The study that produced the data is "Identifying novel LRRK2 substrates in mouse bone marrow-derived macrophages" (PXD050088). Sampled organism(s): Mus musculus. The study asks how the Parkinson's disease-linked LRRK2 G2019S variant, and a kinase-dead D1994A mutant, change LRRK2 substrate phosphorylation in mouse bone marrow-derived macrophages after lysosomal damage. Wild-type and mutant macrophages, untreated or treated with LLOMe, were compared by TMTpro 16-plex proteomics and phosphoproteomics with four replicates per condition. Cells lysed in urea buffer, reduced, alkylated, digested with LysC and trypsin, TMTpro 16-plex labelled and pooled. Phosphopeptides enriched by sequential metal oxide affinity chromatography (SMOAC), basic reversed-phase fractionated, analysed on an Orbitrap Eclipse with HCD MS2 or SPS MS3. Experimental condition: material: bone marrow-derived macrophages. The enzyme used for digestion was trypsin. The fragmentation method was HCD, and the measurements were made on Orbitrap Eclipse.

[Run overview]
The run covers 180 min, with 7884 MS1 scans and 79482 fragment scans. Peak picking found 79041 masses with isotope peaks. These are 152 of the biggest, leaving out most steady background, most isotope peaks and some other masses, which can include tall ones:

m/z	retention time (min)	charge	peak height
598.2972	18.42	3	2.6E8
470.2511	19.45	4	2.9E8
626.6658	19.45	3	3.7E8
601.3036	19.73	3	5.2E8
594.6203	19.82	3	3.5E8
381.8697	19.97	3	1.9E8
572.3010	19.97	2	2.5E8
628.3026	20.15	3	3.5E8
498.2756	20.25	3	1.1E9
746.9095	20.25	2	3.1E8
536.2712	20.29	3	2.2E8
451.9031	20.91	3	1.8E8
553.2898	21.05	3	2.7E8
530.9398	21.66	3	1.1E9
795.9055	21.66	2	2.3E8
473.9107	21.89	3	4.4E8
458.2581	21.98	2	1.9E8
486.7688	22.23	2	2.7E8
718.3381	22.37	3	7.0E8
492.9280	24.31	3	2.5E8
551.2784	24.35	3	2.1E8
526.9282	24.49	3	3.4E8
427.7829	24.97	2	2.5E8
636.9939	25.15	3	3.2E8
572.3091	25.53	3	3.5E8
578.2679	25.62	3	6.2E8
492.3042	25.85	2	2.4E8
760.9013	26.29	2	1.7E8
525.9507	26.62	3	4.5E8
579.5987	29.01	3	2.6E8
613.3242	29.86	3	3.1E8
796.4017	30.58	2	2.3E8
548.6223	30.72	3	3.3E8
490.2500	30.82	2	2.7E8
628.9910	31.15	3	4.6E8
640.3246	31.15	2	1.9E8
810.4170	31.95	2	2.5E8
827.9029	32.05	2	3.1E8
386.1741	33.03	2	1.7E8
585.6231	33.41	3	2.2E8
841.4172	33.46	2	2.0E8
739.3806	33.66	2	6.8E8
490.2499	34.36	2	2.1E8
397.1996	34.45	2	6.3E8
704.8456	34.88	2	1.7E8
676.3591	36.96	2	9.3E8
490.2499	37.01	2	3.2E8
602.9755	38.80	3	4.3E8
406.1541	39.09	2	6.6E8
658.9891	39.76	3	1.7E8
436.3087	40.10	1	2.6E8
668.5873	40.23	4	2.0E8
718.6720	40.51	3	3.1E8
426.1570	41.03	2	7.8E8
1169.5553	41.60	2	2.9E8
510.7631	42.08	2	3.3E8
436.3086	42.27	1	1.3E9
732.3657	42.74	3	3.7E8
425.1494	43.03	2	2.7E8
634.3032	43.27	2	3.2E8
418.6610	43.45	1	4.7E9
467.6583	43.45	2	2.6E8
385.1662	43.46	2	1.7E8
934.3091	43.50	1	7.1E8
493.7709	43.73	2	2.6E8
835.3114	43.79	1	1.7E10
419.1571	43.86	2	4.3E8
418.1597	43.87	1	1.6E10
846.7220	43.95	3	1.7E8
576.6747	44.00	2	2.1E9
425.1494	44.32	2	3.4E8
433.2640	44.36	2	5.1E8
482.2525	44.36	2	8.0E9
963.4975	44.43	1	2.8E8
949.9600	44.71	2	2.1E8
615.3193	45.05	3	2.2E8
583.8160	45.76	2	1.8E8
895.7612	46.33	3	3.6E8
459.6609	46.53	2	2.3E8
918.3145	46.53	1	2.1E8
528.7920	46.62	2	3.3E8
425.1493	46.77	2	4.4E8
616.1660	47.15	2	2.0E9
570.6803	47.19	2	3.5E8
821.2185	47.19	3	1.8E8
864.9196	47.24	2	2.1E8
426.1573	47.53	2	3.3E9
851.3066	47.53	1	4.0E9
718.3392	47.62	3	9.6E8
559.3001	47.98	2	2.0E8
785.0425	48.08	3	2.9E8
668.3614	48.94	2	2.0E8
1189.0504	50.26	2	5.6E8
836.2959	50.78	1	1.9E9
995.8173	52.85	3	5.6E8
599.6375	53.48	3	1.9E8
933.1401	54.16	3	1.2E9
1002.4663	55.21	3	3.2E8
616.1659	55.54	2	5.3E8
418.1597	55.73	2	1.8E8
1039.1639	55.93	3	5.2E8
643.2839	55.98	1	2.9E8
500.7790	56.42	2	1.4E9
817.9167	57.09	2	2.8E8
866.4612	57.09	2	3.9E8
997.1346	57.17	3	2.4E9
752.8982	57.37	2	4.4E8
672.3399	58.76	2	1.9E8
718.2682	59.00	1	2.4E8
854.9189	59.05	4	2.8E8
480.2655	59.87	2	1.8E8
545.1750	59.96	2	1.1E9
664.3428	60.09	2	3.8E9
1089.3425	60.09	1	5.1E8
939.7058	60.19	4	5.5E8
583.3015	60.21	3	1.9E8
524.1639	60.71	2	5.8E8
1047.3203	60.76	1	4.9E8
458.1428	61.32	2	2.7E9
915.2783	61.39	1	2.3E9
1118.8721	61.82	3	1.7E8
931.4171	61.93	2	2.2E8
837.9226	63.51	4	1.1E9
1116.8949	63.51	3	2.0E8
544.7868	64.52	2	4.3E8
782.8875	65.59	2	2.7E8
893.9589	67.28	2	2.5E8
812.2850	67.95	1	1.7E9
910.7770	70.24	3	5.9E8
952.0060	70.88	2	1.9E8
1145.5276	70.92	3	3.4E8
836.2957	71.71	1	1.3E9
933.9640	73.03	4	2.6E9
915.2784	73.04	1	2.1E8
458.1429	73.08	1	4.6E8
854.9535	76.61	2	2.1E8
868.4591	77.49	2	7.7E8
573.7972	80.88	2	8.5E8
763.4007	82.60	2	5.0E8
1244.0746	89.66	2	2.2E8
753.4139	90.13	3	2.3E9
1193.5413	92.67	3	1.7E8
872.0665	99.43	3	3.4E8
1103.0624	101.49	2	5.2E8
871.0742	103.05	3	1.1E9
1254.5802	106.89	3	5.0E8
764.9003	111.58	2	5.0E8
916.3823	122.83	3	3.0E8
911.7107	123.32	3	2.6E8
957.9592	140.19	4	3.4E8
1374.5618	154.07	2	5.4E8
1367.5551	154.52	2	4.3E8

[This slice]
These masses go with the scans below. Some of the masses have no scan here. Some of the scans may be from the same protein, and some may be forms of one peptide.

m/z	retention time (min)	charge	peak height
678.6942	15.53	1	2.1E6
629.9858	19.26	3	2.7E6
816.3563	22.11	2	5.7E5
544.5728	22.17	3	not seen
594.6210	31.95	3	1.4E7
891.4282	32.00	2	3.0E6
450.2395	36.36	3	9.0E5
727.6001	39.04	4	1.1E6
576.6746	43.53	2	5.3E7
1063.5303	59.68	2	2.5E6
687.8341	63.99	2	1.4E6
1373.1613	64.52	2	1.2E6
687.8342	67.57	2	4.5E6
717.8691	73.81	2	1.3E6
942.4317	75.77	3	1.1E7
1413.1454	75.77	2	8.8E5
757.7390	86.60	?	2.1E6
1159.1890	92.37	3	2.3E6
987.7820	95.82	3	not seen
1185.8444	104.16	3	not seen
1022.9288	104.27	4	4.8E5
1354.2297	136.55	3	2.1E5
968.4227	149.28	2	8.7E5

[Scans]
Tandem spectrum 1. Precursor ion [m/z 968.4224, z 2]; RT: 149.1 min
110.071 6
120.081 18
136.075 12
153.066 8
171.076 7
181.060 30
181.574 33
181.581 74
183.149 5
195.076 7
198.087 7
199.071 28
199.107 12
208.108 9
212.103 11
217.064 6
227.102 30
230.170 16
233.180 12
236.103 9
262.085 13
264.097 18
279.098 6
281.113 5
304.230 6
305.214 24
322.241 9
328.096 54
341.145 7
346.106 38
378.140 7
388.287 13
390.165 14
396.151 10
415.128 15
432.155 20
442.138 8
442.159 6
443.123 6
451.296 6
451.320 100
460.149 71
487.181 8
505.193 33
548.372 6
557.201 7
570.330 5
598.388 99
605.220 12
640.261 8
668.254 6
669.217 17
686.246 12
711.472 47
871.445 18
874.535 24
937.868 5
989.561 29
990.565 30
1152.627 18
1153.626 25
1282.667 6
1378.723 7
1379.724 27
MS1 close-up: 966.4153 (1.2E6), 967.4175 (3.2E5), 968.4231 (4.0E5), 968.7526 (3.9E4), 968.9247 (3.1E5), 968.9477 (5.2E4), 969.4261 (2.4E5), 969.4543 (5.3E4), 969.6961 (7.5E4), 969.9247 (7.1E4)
What each peak is:
- 451.32: y1
- 598.39: y2
- 711.47: y3
- 874.54: y4
- 989.56: y5
- 1152.63: y6
- 1378.72: y8
- 199.07: b2-H3PO4
- 346.11: b3-H3PO4
- 460.15: b4-H3PO4
- 557.20: b5-H3PO4
- 686.25: b6-H3PO4
- 199.11: internal-PE-CO
- 212.10: internal-NP
- 227.10: internal-PE
- 262.09: internal-M(+15.99)N
- 279.10: internal-YD
- 341.15: internal-NPE
- 390.17: internal-PEY
- 442.16: internal-YDY
- 505.19: internal-PEYD
- 668.25: internal-PEYDY
- 120.08: imm F
- 136.08: imm Y
- 305.21: cleaved tag
- 990.57: y5 isotope
- 1153.63: y6 isotope
Ranked matches:
1. (+42.01)-SS(+79.97)M(+15.99)NPEYDYLFK(+304.21) (prob. 60%)
2. (+42.01)-S(+79.97)SM(+15.99)NPEYDYLFK(+304.21) (prob. 40%)

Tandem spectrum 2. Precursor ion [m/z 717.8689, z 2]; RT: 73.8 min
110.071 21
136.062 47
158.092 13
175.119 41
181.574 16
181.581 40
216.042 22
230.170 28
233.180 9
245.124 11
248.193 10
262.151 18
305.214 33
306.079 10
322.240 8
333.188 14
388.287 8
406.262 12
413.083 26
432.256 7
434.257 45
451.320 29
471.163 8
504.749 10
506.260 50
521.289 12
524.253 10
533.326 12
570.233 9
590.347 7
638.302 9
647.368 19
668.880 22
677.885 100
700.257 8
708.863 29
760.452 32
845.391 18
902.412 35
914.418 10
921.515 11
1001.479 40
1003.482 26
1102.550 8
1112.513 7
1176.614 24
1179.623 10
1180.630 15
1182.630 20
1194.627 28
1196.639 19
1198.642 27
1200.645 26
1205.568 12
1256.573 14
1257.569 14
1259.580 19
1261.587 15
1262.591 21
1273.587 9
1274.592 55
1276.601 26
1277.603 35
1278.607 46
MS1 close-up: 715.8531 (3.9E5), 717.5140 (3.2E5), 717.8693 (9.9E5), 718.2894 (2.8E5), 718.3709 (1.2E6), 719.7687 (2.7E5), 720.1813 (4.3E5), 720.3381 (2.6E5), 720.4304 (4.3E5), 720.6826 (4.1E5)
What each peak is:
- 175.12: y1
- 262.15: y2
- 333.19: y3
- 432.26: y4
- 845.39: y7
- 902.41: y8
- 1001.48: y9
- 434.26: b1
- 533.33: b2
- 590.35: b3
- 647.37: b4
- 760.45: b5
- 1003.48: b6
- 1102.55: b7
- 158.09: y1-NH3
- 245.12: y2-NH3
- 406.26: a1
- 668.88: precursor-H3PO4 2+
- 708.86: precursor-H2O 2+
- 471.16: internal-GGLY(+79.97)
- 216.04: imm Y(ph)
- 305.21: cleaved tag
Ranked matches:
1. (+304.21)-EVGGLY(+79.97)VASR (prob. 99%)

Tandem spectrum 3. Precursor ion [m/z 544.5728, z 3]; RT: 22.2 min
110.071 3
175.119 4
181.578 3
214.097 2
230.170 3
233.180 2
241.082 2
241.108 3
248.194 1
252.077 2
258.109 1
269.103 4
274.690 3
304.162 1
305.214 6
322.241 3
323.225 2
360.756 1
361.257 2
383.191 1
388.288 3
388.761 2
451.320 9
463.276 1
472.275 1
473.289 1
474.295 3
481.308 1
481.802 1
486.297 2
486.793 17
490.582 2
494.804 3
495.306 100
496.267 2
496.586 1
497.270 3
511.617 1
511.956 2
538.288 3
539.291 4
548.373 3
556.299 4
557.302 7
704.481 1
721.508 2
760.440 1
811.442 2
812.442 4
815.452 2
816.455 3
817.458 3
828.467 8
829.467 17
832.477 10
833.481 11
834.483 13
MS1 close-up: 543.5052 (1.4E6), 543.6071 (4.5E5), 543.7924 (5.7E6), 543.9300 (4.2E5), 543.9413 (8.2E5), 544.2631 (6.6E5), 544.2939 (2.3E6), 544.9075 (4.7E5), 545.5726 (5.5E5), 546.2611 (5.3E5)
What each peak is:
- 175.12: y1
- 304.16: y2
- 383.19: b4-NH3 2+
- 305.21: cleaved tag
Ranked matches:
1. (+304.21)-RSSM(+15.99)SSY(+79.97)EER (prob. 30%)
2. (+304.21)-RSSM(+15.99)SS(+79.97)YEER (prob. 10%)
3. (+304.21)-RSSM(+15.99)S(+79.97)SYEER (prob. 10%)

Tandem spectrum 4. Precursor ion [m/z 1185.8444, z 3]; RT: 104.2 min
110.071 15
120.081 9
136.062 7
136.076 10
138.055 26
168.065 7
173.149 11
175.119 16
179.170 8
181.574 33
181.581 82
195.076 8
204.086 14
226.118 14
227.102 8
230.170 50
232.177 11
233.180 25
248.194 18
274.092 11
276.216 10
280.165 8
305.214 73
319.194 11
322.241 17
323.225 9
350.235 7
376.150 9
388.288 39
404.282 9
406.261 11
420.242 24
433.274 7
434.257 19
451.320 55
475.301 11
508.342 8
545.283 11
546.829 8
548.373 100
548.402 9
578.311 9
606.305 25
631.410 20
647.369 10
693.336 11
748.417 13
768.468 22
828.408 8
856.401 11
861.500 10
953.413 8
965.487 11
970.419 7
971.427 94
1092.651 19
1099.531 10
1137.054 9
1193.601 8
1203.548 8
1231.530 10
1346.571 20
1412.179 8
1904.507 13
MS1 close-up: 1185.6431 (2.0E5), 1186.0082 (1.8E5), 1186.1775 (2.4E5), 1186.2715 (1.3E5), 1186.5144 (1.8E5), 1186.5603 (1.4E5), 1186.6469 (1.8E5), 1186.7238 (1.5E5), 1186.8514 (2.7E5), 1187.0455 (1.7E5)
What each peak is:
- 451.32: y1
- 548.37: y2
- 420.24: b1
- 606.31: b3
- 693.34: b4
- 856.40: b5
- 971.43: b6
- 1346.57: b9
- 631.41: y3-H3PO4
- 768.47: y4-H3PO4
- 1092.65: y7-H3PO4
- 546.83: y7-H3PO4 2+
- 953.41: b6-H2O
- 578.31: a3
- 828.41: a5
- 376.15: internal-YDP
- 110.07: imm H
- 120.08: imm F
- 136.08: imm Y
- 305.21: cleaved tag
Ranked matches:
1. (+304.21)-DGESYDPYDFS(+79.97)EAETQM(+15.99)PQVHT(+79.97)PK(+304.21) (prob. 55%)
2. (+304.21)-DGESYDPYDFSEAET(+79.97)QM(+15.99)PQVHT(+79.97)PK(+304.21) (prob. 45%)

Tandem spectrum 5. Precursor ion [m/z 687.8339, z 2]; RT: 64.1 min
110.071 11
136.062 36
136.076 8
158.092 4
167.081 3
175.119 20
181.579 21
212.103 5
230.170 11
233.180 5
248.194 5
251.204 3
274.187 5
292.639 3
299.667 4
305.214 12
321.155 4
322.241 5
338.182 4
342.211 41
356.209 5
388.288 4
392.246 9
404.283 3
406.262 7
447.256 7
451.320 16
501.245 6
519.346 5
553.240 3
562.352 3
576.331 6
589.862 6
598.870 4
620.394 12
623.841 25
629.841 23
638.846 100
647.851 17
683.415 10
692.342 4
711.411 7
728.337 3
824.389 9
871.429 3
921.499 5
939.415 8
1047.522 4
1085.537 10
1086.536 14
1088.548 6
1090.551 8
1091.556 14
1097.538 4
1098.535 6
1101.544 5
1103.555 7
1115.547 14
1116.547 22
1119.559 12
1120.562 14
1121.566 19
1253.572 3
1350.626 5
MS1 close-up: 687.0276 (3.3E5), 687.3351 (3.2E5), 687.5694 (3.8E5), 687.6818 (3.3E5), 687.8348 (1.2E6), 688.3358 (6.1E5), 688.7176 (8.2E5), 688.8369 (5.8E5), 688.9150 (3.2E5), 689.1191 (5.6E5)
What each peak is:
- 175.12: y1
- 338.18: y2
- 501.25: y3
- 406.26: b1
- 519.35: b2
- 620.39: b3
- 158.09: y1-NH3
- 321.16: y2-NH3
- 871.43: y7-H3PO4
- 638.85: precursor-H3PO4 2+
- 136.08: imm Y
- 305.21: cleaved tag
Ranked matches:
1. (+304.21)-TITS(+79.97)SYYR (prob. 50%)
2. (+304.21)-TITSS(+79.97)YYR (prob. 45%)

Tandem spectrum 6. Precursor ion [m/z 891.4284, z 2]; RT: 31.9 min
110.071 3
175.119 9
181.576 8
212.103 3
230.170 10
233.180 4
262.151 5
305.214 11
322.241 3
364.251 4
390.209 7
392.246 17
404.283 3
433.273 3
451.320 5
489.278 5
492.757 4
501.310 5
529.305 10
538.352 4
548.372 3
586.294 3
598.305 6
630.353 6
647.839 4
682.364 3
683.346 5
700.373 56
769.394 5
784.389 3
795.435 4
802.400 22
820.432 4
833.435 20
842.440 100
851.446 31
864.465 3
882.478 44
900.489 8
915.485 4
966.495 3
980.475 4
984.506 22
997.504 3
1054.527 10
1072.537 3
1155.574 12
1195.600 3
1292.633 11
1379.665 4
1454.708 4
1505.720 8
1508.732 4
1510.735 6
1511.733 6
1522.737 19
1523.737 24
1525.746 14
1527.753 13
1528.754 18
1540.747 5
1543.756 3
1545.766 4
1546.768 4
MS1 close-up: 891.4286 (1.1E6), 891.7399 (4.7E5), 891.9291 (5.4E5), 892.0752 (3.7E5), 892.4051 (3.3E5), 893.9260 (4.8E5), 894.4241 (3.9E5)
What each peak is:
- 175.12: y1
- 262.15: y2
- 390.21: y3
- 489.28: y4
- 700.37: y6
- 392.25: b1
- 529.31: b2
- 630.35: b3
- 802.40: b5
- 915.49: b6
- 586.29: y5-NH3
- 682.36: y6-H2O
- 683.35: y6-NH3
- 769.39: y7-H3PO4
- 882.48: y8-H3PO4
- 997.50: y9-H3PO4
- 1054.53: y10-H3PO4
- 1155.57: y11-H3PO4
- 1292.63: y12-H3PO4
- 784.39: b5-H2O
- 984.51: b7-H3PO4
- 492.76: b7-H3PO4 2+
- 1195.60: b9-H3PO4
- 598.31: b9-H3PO4 2+
- 647.84: b10-H3PO4 2+
- 364.25: a1
- 501.31: a2
- 842.44: precursor-H3PO4 2+
- 212.10: internal-PN
- 110.07: imm H
- 305.21: cleaved tag
Ranked matches:
1. (+304.21)-SHTGDLS(+79.97)PNVQSR (prob. 99%)

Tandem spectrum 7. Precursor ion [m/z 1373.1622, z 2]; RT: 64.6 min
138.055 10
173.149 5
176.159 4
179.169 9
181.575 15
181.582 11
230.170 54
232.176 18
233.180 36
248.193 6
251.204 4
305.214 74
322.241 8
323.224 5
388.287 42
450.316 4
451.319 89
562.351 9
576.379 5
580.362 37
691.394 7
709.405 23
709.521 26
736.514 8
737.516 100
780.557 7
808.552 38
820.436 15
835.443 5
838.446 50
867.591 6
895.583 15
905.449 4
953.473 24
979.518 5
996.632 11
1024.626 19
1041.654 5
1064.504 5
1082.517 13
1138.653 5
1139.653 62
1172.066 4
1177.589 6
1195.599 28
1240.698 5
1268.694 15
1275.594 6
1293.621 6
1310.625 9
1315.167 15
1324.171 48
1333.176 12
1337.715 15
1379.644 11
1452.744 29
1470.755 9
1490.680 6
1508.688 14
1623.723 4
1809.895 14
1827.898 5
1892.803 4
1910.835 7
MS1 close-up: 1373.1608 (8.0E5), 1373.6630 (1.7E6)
What each peak is:
- 451.32: y1
- 580.36: y2
- 709.41: y3
- 838.45: y4
- 953.47: y5
- 1082.52: y6
- 1195.60: y7
- 1310.63: y8
- 737.52: b1
- 808.55: b2
- 895.58: b3
- 1024.63: b4
- 1139.65: b5
- 1268.69: b6
- 562.35: y2-H2O
- 691.39: y3-H2O
- 820.44: y4-H2O
- 1064.50: y6-H2O
- 1177.59: y7-H2O
- 1379.64: y9-H3PO4
- 1508.69: y10-H3PO4
- 1623.72: y11-H3PO4
- 1910.84: y14-H3PO4
- 1337.72: b7-H3PO4
- 1452.74: b8-H3PO4
- 1809.90: b11-H3PO4
- 905.45: b11-H3PO4 2+
- 709.52: a1
- 780.56: a2
- 867.59: a3
- 996.63: a4
- 1240.70: a6
- 1324.17: precursor-H3PO4 2+
- 305.21: cleaved tag
Ranked matches:
1. (+304.21)-K(+304.21)ASEDES(+79.97)DLEDEEEK(+304.21) (prob. 99%)

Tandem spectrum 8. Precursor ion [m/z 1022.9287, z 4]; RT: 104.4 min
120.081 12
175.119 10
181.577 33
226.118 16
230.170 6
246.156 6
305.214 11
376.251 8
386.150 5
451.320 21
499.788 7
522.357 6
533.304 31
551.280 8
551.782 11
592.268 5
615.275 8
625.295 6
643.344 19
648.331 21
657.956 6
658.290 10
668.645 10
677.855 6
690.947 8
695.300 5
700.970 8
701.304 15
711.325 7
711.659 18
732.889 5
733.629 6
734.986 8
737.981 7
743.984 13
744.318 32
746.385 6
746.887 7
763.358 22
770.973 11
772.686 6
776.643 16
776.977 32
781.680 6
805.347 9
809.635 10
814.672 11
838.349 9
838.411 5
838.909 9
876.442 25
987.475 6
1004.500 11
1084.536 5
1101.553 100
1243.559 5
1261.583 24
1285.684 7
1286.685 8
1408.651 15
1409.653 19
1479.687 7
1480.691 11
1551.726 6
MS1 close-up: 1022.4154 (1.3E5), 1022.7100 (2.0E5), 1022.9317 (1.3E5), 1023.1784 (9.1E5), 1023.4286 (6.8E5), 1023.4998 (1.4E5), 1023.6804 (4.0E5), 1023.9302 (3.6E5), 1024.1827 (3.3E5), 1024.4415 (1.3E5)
What each peak is:
- 175.12: y1
- 246.16: y2
- 533.30: y5
- 648.33: y6
- 763.36: y7
- 876.44: y8
- 1004.50: y9
- 1101.55: y10
- 551.28: y10 2+
- 1261.58: y11
- 1408.65: y12
- 1479.69: y13
- 376.25: b1
- 499.79: b6 2+
- 1285.68: b9
- 643.34: b9 2+
- 987.48: y9-NH3
- 1084.54: y10-NH3
- 677.86: b10-H3PO4 2+
- 746.39: b11-H3PO4 2+
- 226.12: internal-PQ
- 386.15: internal-C(+57.02)PQ
- 120.08: imm F
- 305.21: cleaved tag
- 746.89: b11-H3PO4 2+ isotope
- 1286.69: b9 isotope
- 1409.65: y12 isotope
- 1480.69: y13 isotope
Ranked matches:
1. (+304.21)-ALHSERATDS(+79.97)HS(+79.97)DS(+79.97)EEELAAFC(+57.02)PQLDDSTVAR (prob. 98%)

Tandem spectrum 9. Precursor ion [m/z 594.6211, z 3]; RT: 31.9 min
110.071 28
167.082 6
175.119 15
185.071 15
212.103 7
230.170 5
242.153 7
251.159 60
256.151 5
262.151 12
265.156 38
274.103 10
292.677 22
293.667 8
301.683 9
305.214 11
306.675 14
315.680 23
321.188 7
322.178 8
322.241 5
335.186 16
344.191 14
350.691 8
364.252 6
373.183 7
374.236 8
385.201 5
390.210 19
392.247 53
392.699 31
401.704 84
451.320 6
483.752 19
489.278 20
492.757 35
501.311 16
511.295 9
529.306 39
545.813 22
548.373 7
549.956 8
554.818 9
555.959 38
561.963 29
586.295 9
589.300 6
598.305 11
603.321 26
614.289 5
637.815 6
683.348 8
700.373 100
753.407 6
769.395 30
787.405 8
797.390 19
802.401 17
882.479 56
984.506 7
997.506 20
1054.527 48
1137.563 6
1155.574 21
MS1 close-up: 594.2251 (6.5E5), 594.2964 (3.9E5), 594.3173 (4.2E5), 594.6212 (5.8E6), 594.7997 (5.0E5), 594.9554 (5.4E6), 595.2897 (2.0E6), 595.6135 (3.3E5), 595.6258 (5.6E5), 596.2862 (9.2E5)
The same neutral mass as scan 6, at another charge and at about the same time. Shared peaks include scan 6's b1, b2, b5, y1, y2, y3, y4 and y6.
What each peak is:
- 175.12: y1
- 262.15: y2
- 390.21: y3
- 489.28: y4
- 603.32: y5
- 700.37: y6
- 350.69: y6 2+
- 392.25: b1
- 529.31: b2
- 265.16: b2 2+
- 315.68: b3 2+
- 344.19: b4 2+
- 802.40: b5
- 401.70: b5 2+
- 373.18: y3-NH3
- 586.30: y5-NH3
- 683.35: y6-NH3
- 769.40: y7-H3PO4
- 385.20: y7-H3PO4 2+
- 882.48: y8-H3PO4
- 997.51: y9-H3PO4
- 1054.53: y10-H3PO4
- 1155.57: y11-H3PO4
- 511.30: b2-H2O
- 256.15: b2-H2O 2+
- 306.68: b3-H2O 2+
- 335.19: b4-H2O 2+
- 392.70: b5-H2O 2+
- 984.51: b7-H3PO4
- 492.76: b7-H3PO4 2+
- 598.31: b9-H3PO4 2+
- 364.25: a1
- 501.31: a2
- 561.96: precursor-H3PO4 3+
- 212.10: internal-PN
- 274.10: internal-TGD
- 110.07: imm H
- 305.21: cleaved tag
Ranked matches:
1. (+304.21)-SHTGDLS(+79.97)PNVQSR (prob. 99%)

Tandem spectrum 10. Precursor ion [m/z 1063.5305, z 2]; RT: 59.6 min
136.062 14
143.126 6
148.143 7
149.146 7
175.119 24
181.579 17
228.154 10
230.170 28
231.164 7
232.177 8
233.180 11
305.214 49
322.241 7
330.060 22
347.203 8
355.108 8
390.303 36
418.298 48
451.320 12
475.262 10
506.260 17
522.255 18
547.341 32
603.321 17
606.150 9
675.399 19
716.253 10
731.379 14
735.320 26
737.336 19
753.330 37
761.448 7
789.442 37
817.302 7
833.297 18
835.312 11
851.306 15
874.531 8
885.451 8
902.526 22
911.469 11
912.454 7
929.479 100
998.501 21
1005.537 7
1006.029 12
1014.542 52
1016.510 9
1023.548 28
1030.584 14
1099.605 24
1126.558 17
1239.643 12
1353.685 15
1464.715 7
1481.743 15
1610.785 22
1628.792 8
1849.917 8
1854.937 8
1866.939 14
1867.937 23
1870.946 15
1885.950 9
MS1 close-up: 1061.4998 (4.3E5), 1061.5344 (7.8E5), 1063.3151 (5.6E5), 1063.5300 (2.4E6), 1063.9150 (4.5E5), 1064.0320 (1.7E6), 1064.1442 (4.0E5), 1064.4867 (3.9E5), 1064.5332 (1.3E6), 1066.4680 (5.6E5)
What each peak is:
- 175.12: y1
- 347.20: y3
- 475.26: y4
- 603.32: y5
- 731.38: y6
- 929.48: y8
- 418.30: b1
- 547.34: b2
- 675.40: b3
- 789.44: b4
- 902.53: b5
- 1030.58: b6
- 911.47: y8-H2O
- 912.45: y8-NH3
- 998.50: y9-H3PO4
- 1126.56: y10-H3PO4
- 1239.64: y11-H3PO4
- 1353.69: y12-H3PO4
- 1481.74: y13-H3PO4
- 1610.79: y14-H3PO4
- 1099.61: b7-H3PO4
- 390.30: a1
- 761.45: a4
- 874.53: a5
- 1014.54: precursor-H3PO4 2+
- 305.21: cleaved tag
Ranked matches:
1. (+304.21)-IEQNLQS(+79.97)PTQQQTAR (prob. 99%)

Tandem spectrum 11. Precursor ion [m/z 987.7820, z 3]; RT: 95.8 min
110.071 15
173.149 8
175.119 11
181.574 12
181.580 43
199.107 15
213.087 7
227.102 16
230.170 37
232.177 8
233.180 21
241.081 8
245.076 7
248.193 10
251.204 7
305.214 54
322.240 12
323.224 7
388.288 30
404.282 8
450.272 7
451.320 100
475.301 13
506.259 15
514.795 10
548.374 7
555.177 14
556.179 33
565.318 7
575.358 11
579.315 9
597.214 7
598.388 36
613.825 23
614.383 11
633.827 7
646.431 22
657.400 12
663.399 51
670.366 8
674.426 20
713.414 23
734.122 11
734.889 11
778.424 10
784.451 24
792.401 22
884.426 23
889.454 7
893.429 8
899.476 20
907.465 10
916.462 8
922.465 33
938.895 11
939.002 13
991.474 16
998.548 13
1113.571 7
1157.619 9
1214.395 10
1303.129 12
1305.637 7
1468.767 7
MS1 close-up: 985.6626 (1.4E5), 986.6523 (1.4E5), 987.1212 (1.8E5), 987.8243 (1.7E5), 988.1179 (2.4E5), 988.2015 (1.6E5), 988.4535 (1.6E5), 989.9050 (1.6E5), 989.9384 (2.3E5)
What each peak is:
- 451.32: y1
- 598.39: y2
- 713.41: y3
- 784.45: y4
- 899.48: y5
- 998.55: y6
- 1113.57: y7
- 575.36: b2
- 674.43: b3
- 450.27: b5 2+
- 514.80: b6 2+
- 1157.62: b7
- 579.32: b7 2+
- 657.40: b3-NH3
- 613.83: b8-H3PO4 2+
- 670.37: b9-H3PO4 2+
- 1468.77: b10-H3PO4
- 734.89: b10-H3PO4 2+
- 792.40: b11-H3PO4 2+
- 646.43: a3
- 305.21: cleaved tag
Ranked matches:
1. (+304.21)-RNVPQEES(+79.97)LEDS(+79.97)DVDADFK(+304.21) (prob. 99%)

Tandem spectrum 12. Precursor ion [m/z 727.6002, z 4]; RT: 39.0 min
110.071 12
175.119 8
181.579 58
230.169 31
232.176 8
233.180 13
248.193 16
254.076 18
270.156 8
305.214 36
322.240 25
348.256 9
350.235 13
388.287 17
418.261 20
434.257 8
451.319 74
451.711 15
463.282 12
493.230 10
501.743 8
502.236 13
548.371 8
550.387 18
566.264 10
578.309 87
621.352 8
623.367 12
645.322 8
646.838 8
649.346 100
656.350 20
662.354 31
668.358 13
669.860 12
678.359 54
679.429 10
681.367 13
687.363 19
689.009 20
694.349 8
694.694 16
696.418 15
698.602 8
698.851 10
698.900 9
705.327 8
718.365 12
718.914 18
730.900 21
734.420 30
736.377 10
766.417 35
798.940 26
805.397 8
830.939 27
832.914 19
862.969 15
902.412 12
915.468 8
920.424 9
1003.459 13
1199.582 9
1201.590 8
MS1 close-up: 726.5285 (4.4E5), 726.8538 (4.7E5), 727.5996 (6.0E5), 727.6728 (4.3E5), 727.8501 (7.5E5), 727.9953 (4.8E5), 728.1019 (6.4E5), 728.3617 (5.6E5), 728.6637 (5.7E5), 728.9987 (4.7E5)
What each peak is:
- 451.32: y1
- 550.39: y2
- 679.43: y3
- 681.37: y9 2+
- 730.90: y10 2+
- 766.42: y11 2+
- 830.94: y12 2+
- 463.28: b2
- 578.31: b3
- 649.35: b4
- 736.38: b5
- 698.90: y10-CH4SO 2+
- 734.42: y11-CH4SO 2+
- 798.94: y12-CH4SO 2+
- 718.37: b5-H2O
- 805.40: b6-H3PO4
- 920.42: b7-H3PO4
- 621.35: a4
- 110.07: imm H
- 305.21: cleaved tag
Ranked matches:
1. (+304.21)-GTDASS(+79.97)DTQEAVNRHGAM(+15.99)EVK(+304.21) (prob. 70%)
2. (+304.21)-GTDASSDT(+79.97)QEAVNRHGAM(+15.99)EVK(+304.21) (prob. 20%)

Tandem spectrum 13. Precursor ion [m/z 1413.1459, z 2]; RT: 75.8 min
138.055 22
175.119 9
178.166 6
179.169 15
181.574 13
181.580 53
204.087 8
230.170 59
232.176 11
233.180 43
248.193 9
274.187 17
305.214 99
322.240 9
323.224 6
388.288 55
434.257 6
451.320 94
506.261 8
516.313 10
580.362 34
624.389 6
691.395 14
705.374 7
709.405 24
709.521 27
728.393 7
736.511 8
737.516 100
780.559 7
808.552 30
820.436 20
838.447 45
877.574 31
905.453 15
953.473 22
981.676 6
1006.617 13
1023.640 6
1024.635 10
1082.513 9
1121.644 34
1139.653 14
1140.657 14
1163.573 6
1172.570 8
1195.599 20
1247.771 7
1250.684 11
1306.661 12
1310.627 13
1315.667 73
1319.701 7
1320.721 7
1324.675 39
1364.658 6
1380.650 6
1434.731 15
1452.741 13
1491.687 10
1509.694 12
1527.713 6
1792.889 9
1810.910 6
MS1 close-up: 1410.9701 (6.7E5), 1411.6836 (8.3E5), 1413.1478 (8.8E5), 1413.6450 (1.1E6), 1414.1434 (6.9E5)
Against scan 7, the neutral mass is about 79.97 Da heavier. The peaks in common include that scan's y1, y2, y3, y4, y5, y6, y7 and y8.
What each peak is:
- 451.32: y1
- 580.36: y2
- 709.41: y3
- 838.45: y4
- 953.47: y5
- 1082.51: y6
- 1195.60: y7
- 1310.63: y8
- 737.52: b1
- 808.55: b2
- 691.40: y3-H2O
- 820.44: y4-H2O
- 877.57: b3-H3PO4
- 1006.62: b4-H3PO4
- 1121.64: b5-H3PO4
- 1250.68: b6-H3PO4
- 709.52: a1
- 780.56: a2
- 305.21: cleaved tag
Ranked matches:
1. (+304.21)-K(+304.21)AS(+79.97)EDES(+79.97)DLEDEEEK(+304.21) (prob. 99%)

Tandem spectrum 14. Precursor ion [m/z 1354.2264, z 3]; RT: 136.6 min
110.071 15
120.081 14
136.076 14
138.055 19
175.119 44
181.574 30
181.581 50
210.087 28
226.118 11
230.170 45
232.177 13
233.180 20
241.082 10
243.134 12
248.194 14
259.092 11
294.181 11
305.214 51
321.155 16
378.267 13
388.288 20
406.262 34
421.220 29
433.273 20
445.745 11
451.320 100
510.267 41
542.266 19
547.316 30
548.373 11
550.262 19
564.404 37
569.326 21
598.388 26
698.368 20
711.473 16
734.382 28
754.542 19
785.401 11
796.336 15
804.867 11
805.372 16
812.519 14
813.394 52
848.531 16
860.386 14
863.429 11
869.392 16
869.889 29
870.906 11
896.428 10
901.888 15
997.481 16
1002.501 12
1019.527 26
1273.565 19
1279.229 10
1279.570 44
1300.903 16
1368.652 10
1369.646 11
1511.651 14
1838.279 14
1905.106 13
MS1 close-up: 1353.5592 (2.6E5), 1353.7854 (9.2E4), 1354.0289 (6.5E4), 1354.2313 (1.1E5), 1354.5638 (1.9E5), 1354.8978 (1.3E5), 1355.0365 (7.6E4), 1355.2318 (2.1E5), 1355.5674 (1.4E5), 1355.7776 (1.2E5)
What each peak is:
- 175.12: y1
- 542.27: y8 2+
- 406.26: b1
- 569.33: b2
- 698.37: b3
- 813.39: b4
- 321.16: y2-NH3
- 421.22: y3-CH4SO
- 550.26: y4-CH4SO
- 734.38: y6-CH4SO
- 1019.53: y8-CH4SO
- 510.27: y8-CH4SO 2+
- 901.89: y14-NH3 2+
- 896.43: b5-CH4SO
- 378.27: a1
- 785.40: a4
- 120.08: imm F
- 136.08: imm Y
- 305.21: cleaved tag
Ranked matches:
1. (+304.21)-TYEDM(+15.99)T(+79.97)LEELEENEDEFSEEDERAIEM(+15.99)YR (prob. 55%)

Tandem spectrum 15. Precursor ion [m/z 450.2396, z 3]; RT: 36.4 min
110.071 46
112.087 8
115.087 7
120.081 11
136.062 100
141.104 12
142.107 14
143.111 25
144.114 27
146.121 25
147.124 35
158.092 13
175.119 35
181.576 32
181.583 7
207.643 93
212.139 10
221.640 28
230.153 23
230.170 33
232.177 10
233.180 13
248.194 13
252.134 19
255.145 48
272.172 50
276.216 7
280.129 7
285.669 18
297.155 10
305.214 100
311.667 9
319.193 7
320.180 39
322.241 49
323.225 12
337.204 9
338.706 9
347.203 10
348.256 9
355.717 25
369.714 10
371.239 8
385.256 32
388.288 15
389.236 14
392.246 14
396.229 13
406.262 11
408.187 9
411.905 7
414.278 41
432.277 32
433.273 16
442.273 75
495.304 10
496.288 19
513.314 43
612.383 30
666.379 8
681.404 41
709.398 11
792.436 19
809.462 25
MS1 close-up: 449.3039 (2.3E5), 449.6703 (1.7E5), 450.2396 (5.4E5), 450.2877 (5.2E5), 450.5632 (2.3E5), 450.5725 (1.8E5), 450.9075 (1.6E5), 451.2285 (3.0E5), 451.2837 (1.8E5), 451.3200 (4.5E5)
What each peak is:
- 175.12: y1
- 272.17: y2
- 385.26: y3
- 513.31: y4
- 612.38: y5
- 442.27: b1
- 221.64: b1 2+
- 285.67: b2 2+
- 158.09: y1-NH3
- 255.15: y2-NH3
- 495.30: y4-H2O
- 496.29: y4-NH3
- 681.40: y6-H3PO4
- 809.46: y7-H3PO4
- 320.18: b3-H3PO4 2+
- 369.71: b4-H3PO4 2+
- 414.28: a1
- 110.07: imm H
- 112.09: imm R-NH3
- 305.21: cleaved tag
Ranked matches:
1. (+304.21)-HQS(+79.97)VQLPR (prob. 99%)

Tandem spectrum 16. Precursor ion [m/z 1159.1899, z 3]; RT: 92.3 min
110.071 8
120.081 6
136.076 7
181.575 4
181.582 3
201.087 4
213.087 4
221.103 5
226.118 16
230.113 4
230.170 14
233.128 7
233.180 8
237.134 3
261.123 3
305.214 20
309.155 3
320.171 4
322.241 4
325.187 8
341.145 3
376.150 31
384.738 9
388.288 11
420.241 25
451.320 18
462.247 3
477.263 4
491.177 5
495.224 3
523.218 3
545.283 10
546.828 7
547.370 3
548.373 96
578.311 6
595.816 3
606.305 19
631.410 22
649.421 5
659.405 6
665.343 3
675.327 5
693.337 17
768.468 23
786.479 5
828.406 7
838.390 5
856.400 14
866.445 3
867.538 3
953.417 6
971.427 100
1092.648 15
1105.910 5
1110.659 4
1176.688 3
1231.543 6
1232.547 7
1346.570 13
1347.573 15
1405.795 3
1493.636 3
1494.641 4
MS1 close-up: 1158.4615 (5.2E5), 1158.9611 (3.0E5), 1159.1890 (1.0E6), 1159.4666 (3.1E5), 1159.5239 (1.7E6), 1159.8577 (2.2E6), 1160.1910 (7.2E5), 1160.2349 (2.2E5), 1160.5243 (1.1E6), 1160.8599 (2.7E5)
What each peak is:
- 451.32: y1
- 548.37: y2
- 866.45: y4
- 595.82: y7 2+
- 420.24: b1
- 477.26: b2
- 606.31: b3
- 693.34: b4
- 856.40: b5
- 971.43: b6
- 1231.54: b8
- 1346.57: b9
- 1493.64: b10
- 631.41: y3-H3PO4
- 768.47: y4-H3PO4
- 384.74: y4-H3PO4 2+
- 867.54: y5-H3PO4
- 1092.65: y7-H3PO4
- 546.83: y7-H3PO4 2+
- 675.33: b4-H2O
- 838.39: b5-H2O
- 953.42: b6-H2O
- 578.31: a3
- 665.34: a4
- 828.41: a5
- 201.09: internal-EA
- 213.09: internal-DP
- 226.12: internal-PQ
- 230.11: internal-TQ
- 233.13: internal-PY-CO
- 237.13: internal-VH
- 261.12: internal-PY
- 325.19: internal-PQV
- 376.15: internal-YDP
- 462.25: internal-PQVH
- 491.18: internal-DPYD
- 523.22: internal-PYDF
- 110.07: imm H
- 120.08: imm F
- 136.08: imm Y
- 305.21: cleaved tag
- 1232.55: b8 isotope
- 1347.57: b9 isotope
- 1494.64: b10 isotope
Ranked matches:
1. (+304.21)-DGESYDPYDFSEAETQM(+15.99)PQVHT(+79.97)PK(+304.21) (prob. 99%)

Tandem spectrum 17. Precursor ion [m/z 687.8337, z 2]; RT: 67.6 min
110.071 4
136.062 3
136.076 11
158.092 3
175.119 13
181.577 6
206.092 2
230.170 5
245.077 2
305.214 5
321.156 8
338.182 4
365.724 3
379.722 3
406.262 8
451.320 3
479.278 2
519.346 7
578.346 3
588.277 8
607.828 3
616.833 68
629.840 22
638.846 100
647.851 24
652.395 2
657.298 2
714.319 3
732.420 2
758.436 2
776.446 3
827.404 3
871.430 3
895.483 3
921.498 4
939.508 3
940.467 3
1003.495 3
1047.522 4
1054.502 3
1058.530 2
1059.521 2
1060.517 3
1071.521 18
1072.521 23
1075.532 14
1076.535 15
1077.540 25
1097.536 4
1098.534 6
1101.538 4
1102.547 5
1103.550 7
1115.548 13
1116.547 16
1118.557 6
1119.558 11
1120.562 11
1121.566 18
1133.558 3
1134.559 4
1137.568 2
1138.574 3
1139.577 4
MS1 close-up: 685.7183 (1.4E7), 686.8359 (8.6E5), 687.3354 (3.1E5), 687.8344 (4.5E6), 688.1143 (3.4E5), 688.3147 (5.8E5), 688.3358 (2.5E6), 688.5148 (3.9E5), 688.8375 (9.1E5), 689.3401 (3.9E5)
What each peak is:
- 175.12: y1
- 338.18: y2
- 588.28: y4
- 406.26: b1
- 519.35: b2
- 158.09: y1-NH3
- 321.16: y2-NH3
- 657.30: y5-H3PO4
- 871.43: y7-H3PO4
- 776.45: b5-H3PO4
- 939.51: b6-H3PO4
- 638.85: precursor-H3PO4 2+
- 136.08: imm Y
- 305.21: cleaved tag
Ranked matches:
1. (+304.21)-TITS(+79.97)SYYR (prob. 90%)
2. (+304.21)-TIT(+79.97)SSYYR (prob. 10%)

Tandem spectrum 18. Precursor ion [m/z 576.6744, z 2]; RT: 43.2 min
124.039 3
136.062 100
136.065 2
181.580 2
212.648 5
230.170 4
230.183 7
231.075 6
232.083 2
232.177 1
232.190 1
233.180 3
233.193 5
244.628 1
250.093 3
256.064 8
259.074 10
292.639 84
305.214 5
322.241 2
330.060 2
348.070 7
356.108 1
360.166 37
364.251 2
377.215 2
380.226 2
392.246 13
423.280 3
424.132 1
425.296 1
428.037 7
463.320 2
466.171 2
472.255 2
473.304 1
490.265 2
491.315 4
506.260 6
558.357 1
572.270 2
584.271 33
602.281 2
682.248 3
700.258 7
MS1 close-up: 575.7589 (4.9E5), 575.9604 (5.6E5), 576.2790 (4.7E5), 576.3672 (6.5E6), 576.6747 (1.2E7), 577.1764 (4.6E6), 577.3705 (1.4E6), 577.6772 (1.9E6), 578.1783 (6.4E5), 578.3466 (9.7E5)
What each peak is: none
Ranked matches: unidentified

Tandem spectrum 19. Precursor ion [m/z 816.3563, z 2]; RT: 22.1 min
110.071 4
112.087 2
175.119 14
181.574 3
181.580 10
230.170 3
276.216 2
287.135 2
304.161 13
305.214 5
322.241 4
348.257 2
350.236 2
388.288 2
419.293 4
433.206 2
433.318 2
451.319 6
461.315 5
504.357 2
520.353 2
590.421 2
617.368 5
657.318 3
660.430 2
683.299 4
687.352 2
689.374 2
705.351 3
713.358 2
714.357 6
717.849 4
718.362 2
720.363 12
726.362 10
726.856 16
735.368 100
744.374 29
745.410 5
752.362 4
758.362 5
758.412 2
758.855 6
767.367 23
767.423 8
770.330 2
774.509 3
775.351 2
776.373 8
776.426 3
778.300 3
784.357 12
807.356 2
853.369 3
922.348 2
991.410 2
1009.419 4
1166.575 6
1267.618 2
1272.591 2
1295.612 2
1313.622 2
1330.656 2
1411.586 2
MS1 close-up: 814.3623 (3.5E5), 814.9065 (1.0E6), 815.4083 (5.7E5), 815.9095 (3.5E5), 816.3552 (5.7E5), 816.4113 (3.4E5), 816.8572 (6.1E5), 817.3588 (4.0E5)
What each peak is:
- 175.12: y1
- 304.16: y2
- 433.21: y3
- 683.30: y5
- 770.33: y6
- 461.32: b1
- 287.14: y2-NH3
- 853.37: y7-CH4SO
- 617.37: b3-H3PO4
- 433.32: a1
- 520.35: a2
- 687.35: a3
- 767.37: precursor-H3PO4 2+
- 784.36: precursor-CH4SO 2+
- 807.36: precursor-H2O 2+
- 112.09: imm R-NH3
- 305.21: cleaved tag
Ranked matches:
1. (+304.21)-RSS(+79.97)M(+15.99)SSYEER (prob. 55%)
2. (+304.21)-RS(+79.97)SM(+15.99)SSYEER (prob. 40%)

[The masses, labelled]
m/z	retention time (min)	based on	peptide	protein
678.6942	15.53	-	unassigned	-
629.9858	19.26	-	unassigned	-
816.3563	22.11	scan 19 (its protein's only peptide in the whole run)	(+304.21)-RSS(+79.97)M(+15.99)SSYEER (site uncertain)	Fez2 (rests on one peptide)
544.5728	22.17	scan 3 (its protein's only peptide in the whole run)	(+304.21)-RSSM(+15.99)SSY(+79.97)EER (only a guess)	Fez2, if the peptide is right (rests on one peptide)
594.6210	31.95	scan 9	(+304.21)-SHTGDLS(+79.97)PNVQSR	Asap1
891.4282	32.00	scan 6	(+304.21)-SHTGDLS(+79.97)PNVQSR	Asap1
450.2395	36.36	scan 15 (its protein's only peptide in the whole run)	(+304.21)-HQS(+79.97)VQLPR	Ptbp1 (rests on one peptide)
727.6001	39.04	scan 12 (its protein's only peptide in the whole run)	(+304.21)-GTDASS(+79.97)DTQEAVNRHGAM(+15.99)EVK(+304.21) (site uncertain)	Polr1g (rests on one peptide)
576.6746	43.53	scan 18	unassigned	-
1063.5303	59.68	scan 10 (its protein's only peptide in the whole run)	(+304.21)-IEQNLQS(+79.97)PTQQQTAR	Ulk1 (rests on one peptide)
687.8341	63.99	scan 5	(+304.21)-TITS(+79.97)SYYR (site uncertain)	Rab1a (or a close relative)
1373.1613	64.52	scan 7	(+304.21)-K(+304.21)ASEDES(+79.97)DLEDEEEK(+304.21)	Mcm3
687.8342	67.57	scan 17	(+304.21)-TITS(+79.97)SYYR (site uncertain)	Rab1a (or a close relative)
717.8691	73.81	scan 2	(+304.21)-EVGGLY(+79.97)VASR	Asap1
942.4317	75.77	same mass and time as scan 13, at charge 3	(+304.21)-K(+304.21)AS(+79.97)EDES(+79.97)DLEDEEEK(+304.21)	Mcm3
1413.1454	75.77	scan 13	(+304.21)-K(+304.21)AS(+79.97)EDES(+79.97)DLEDEEEK(+304.21)	Mcm3
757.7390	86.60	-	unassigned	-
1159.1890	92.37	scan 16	(+304.21)-DGESYDPYDFSEAETQM(+15.99)PQVHT(+79.97)PK(+304.21)	Mcm3
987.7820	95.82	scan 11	(+304.21)-RNVPQEES(+79.97)LEDS(+79.97)DVDADFK(+304.21)	Kpna3
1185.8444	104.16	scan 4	(+304.21)-DGESYDPYDFS(+79.97)EAETQM(+15.99)PQVHT(+79.97)PK(+304.21) (site uncertain)	Mcm3
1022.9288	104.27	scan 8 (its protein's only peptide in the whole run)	(+304.21)-ALHSERATDS(+79.97)HS(+79.97)DS(+79.97)EEELAAFC(+57.02)PQLDDSTVAR	Retreg3 (rests on one peptide)
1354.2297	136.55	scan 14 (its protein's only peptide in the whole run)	(+304.21)-TYEDM(+15.99)T(+79.97)LEELEENEDEFSEEDERAIEM(+15.99)YR (uncertain)	Pdcl3, if the peptide is right (rests on one peptide)
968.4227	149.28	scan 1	(+42.01)-SS(+79.97)M(+15.99)NPEYDYLFK(+304.21) (site uncertain)	Rab1a

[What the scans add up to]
- Scans 1, 5 and 17: 2 peptides of Ras-related protein Rab-1A (Rab1a, P62821). These scans cover residues 2-13 and 75-82 of its 205 residues. 1 of the peptides could also come from a close relative.
- Scans 2, 6 and 9: 2 peptides of Arf-GAP with SH3 domain, ANK repeat and PH domain-containing protein 1 (Asap1, Q9QWY8). These scans cover residues 303-312 and 1039-1051 of its 1147 residues.
- Scans 4, 7, 13 and 16: 2 peptides of DNA replication licensing factor MCM3 (Mcm3, P25206). These scans cover residues 666-680 and 698-721 of its 812 residues.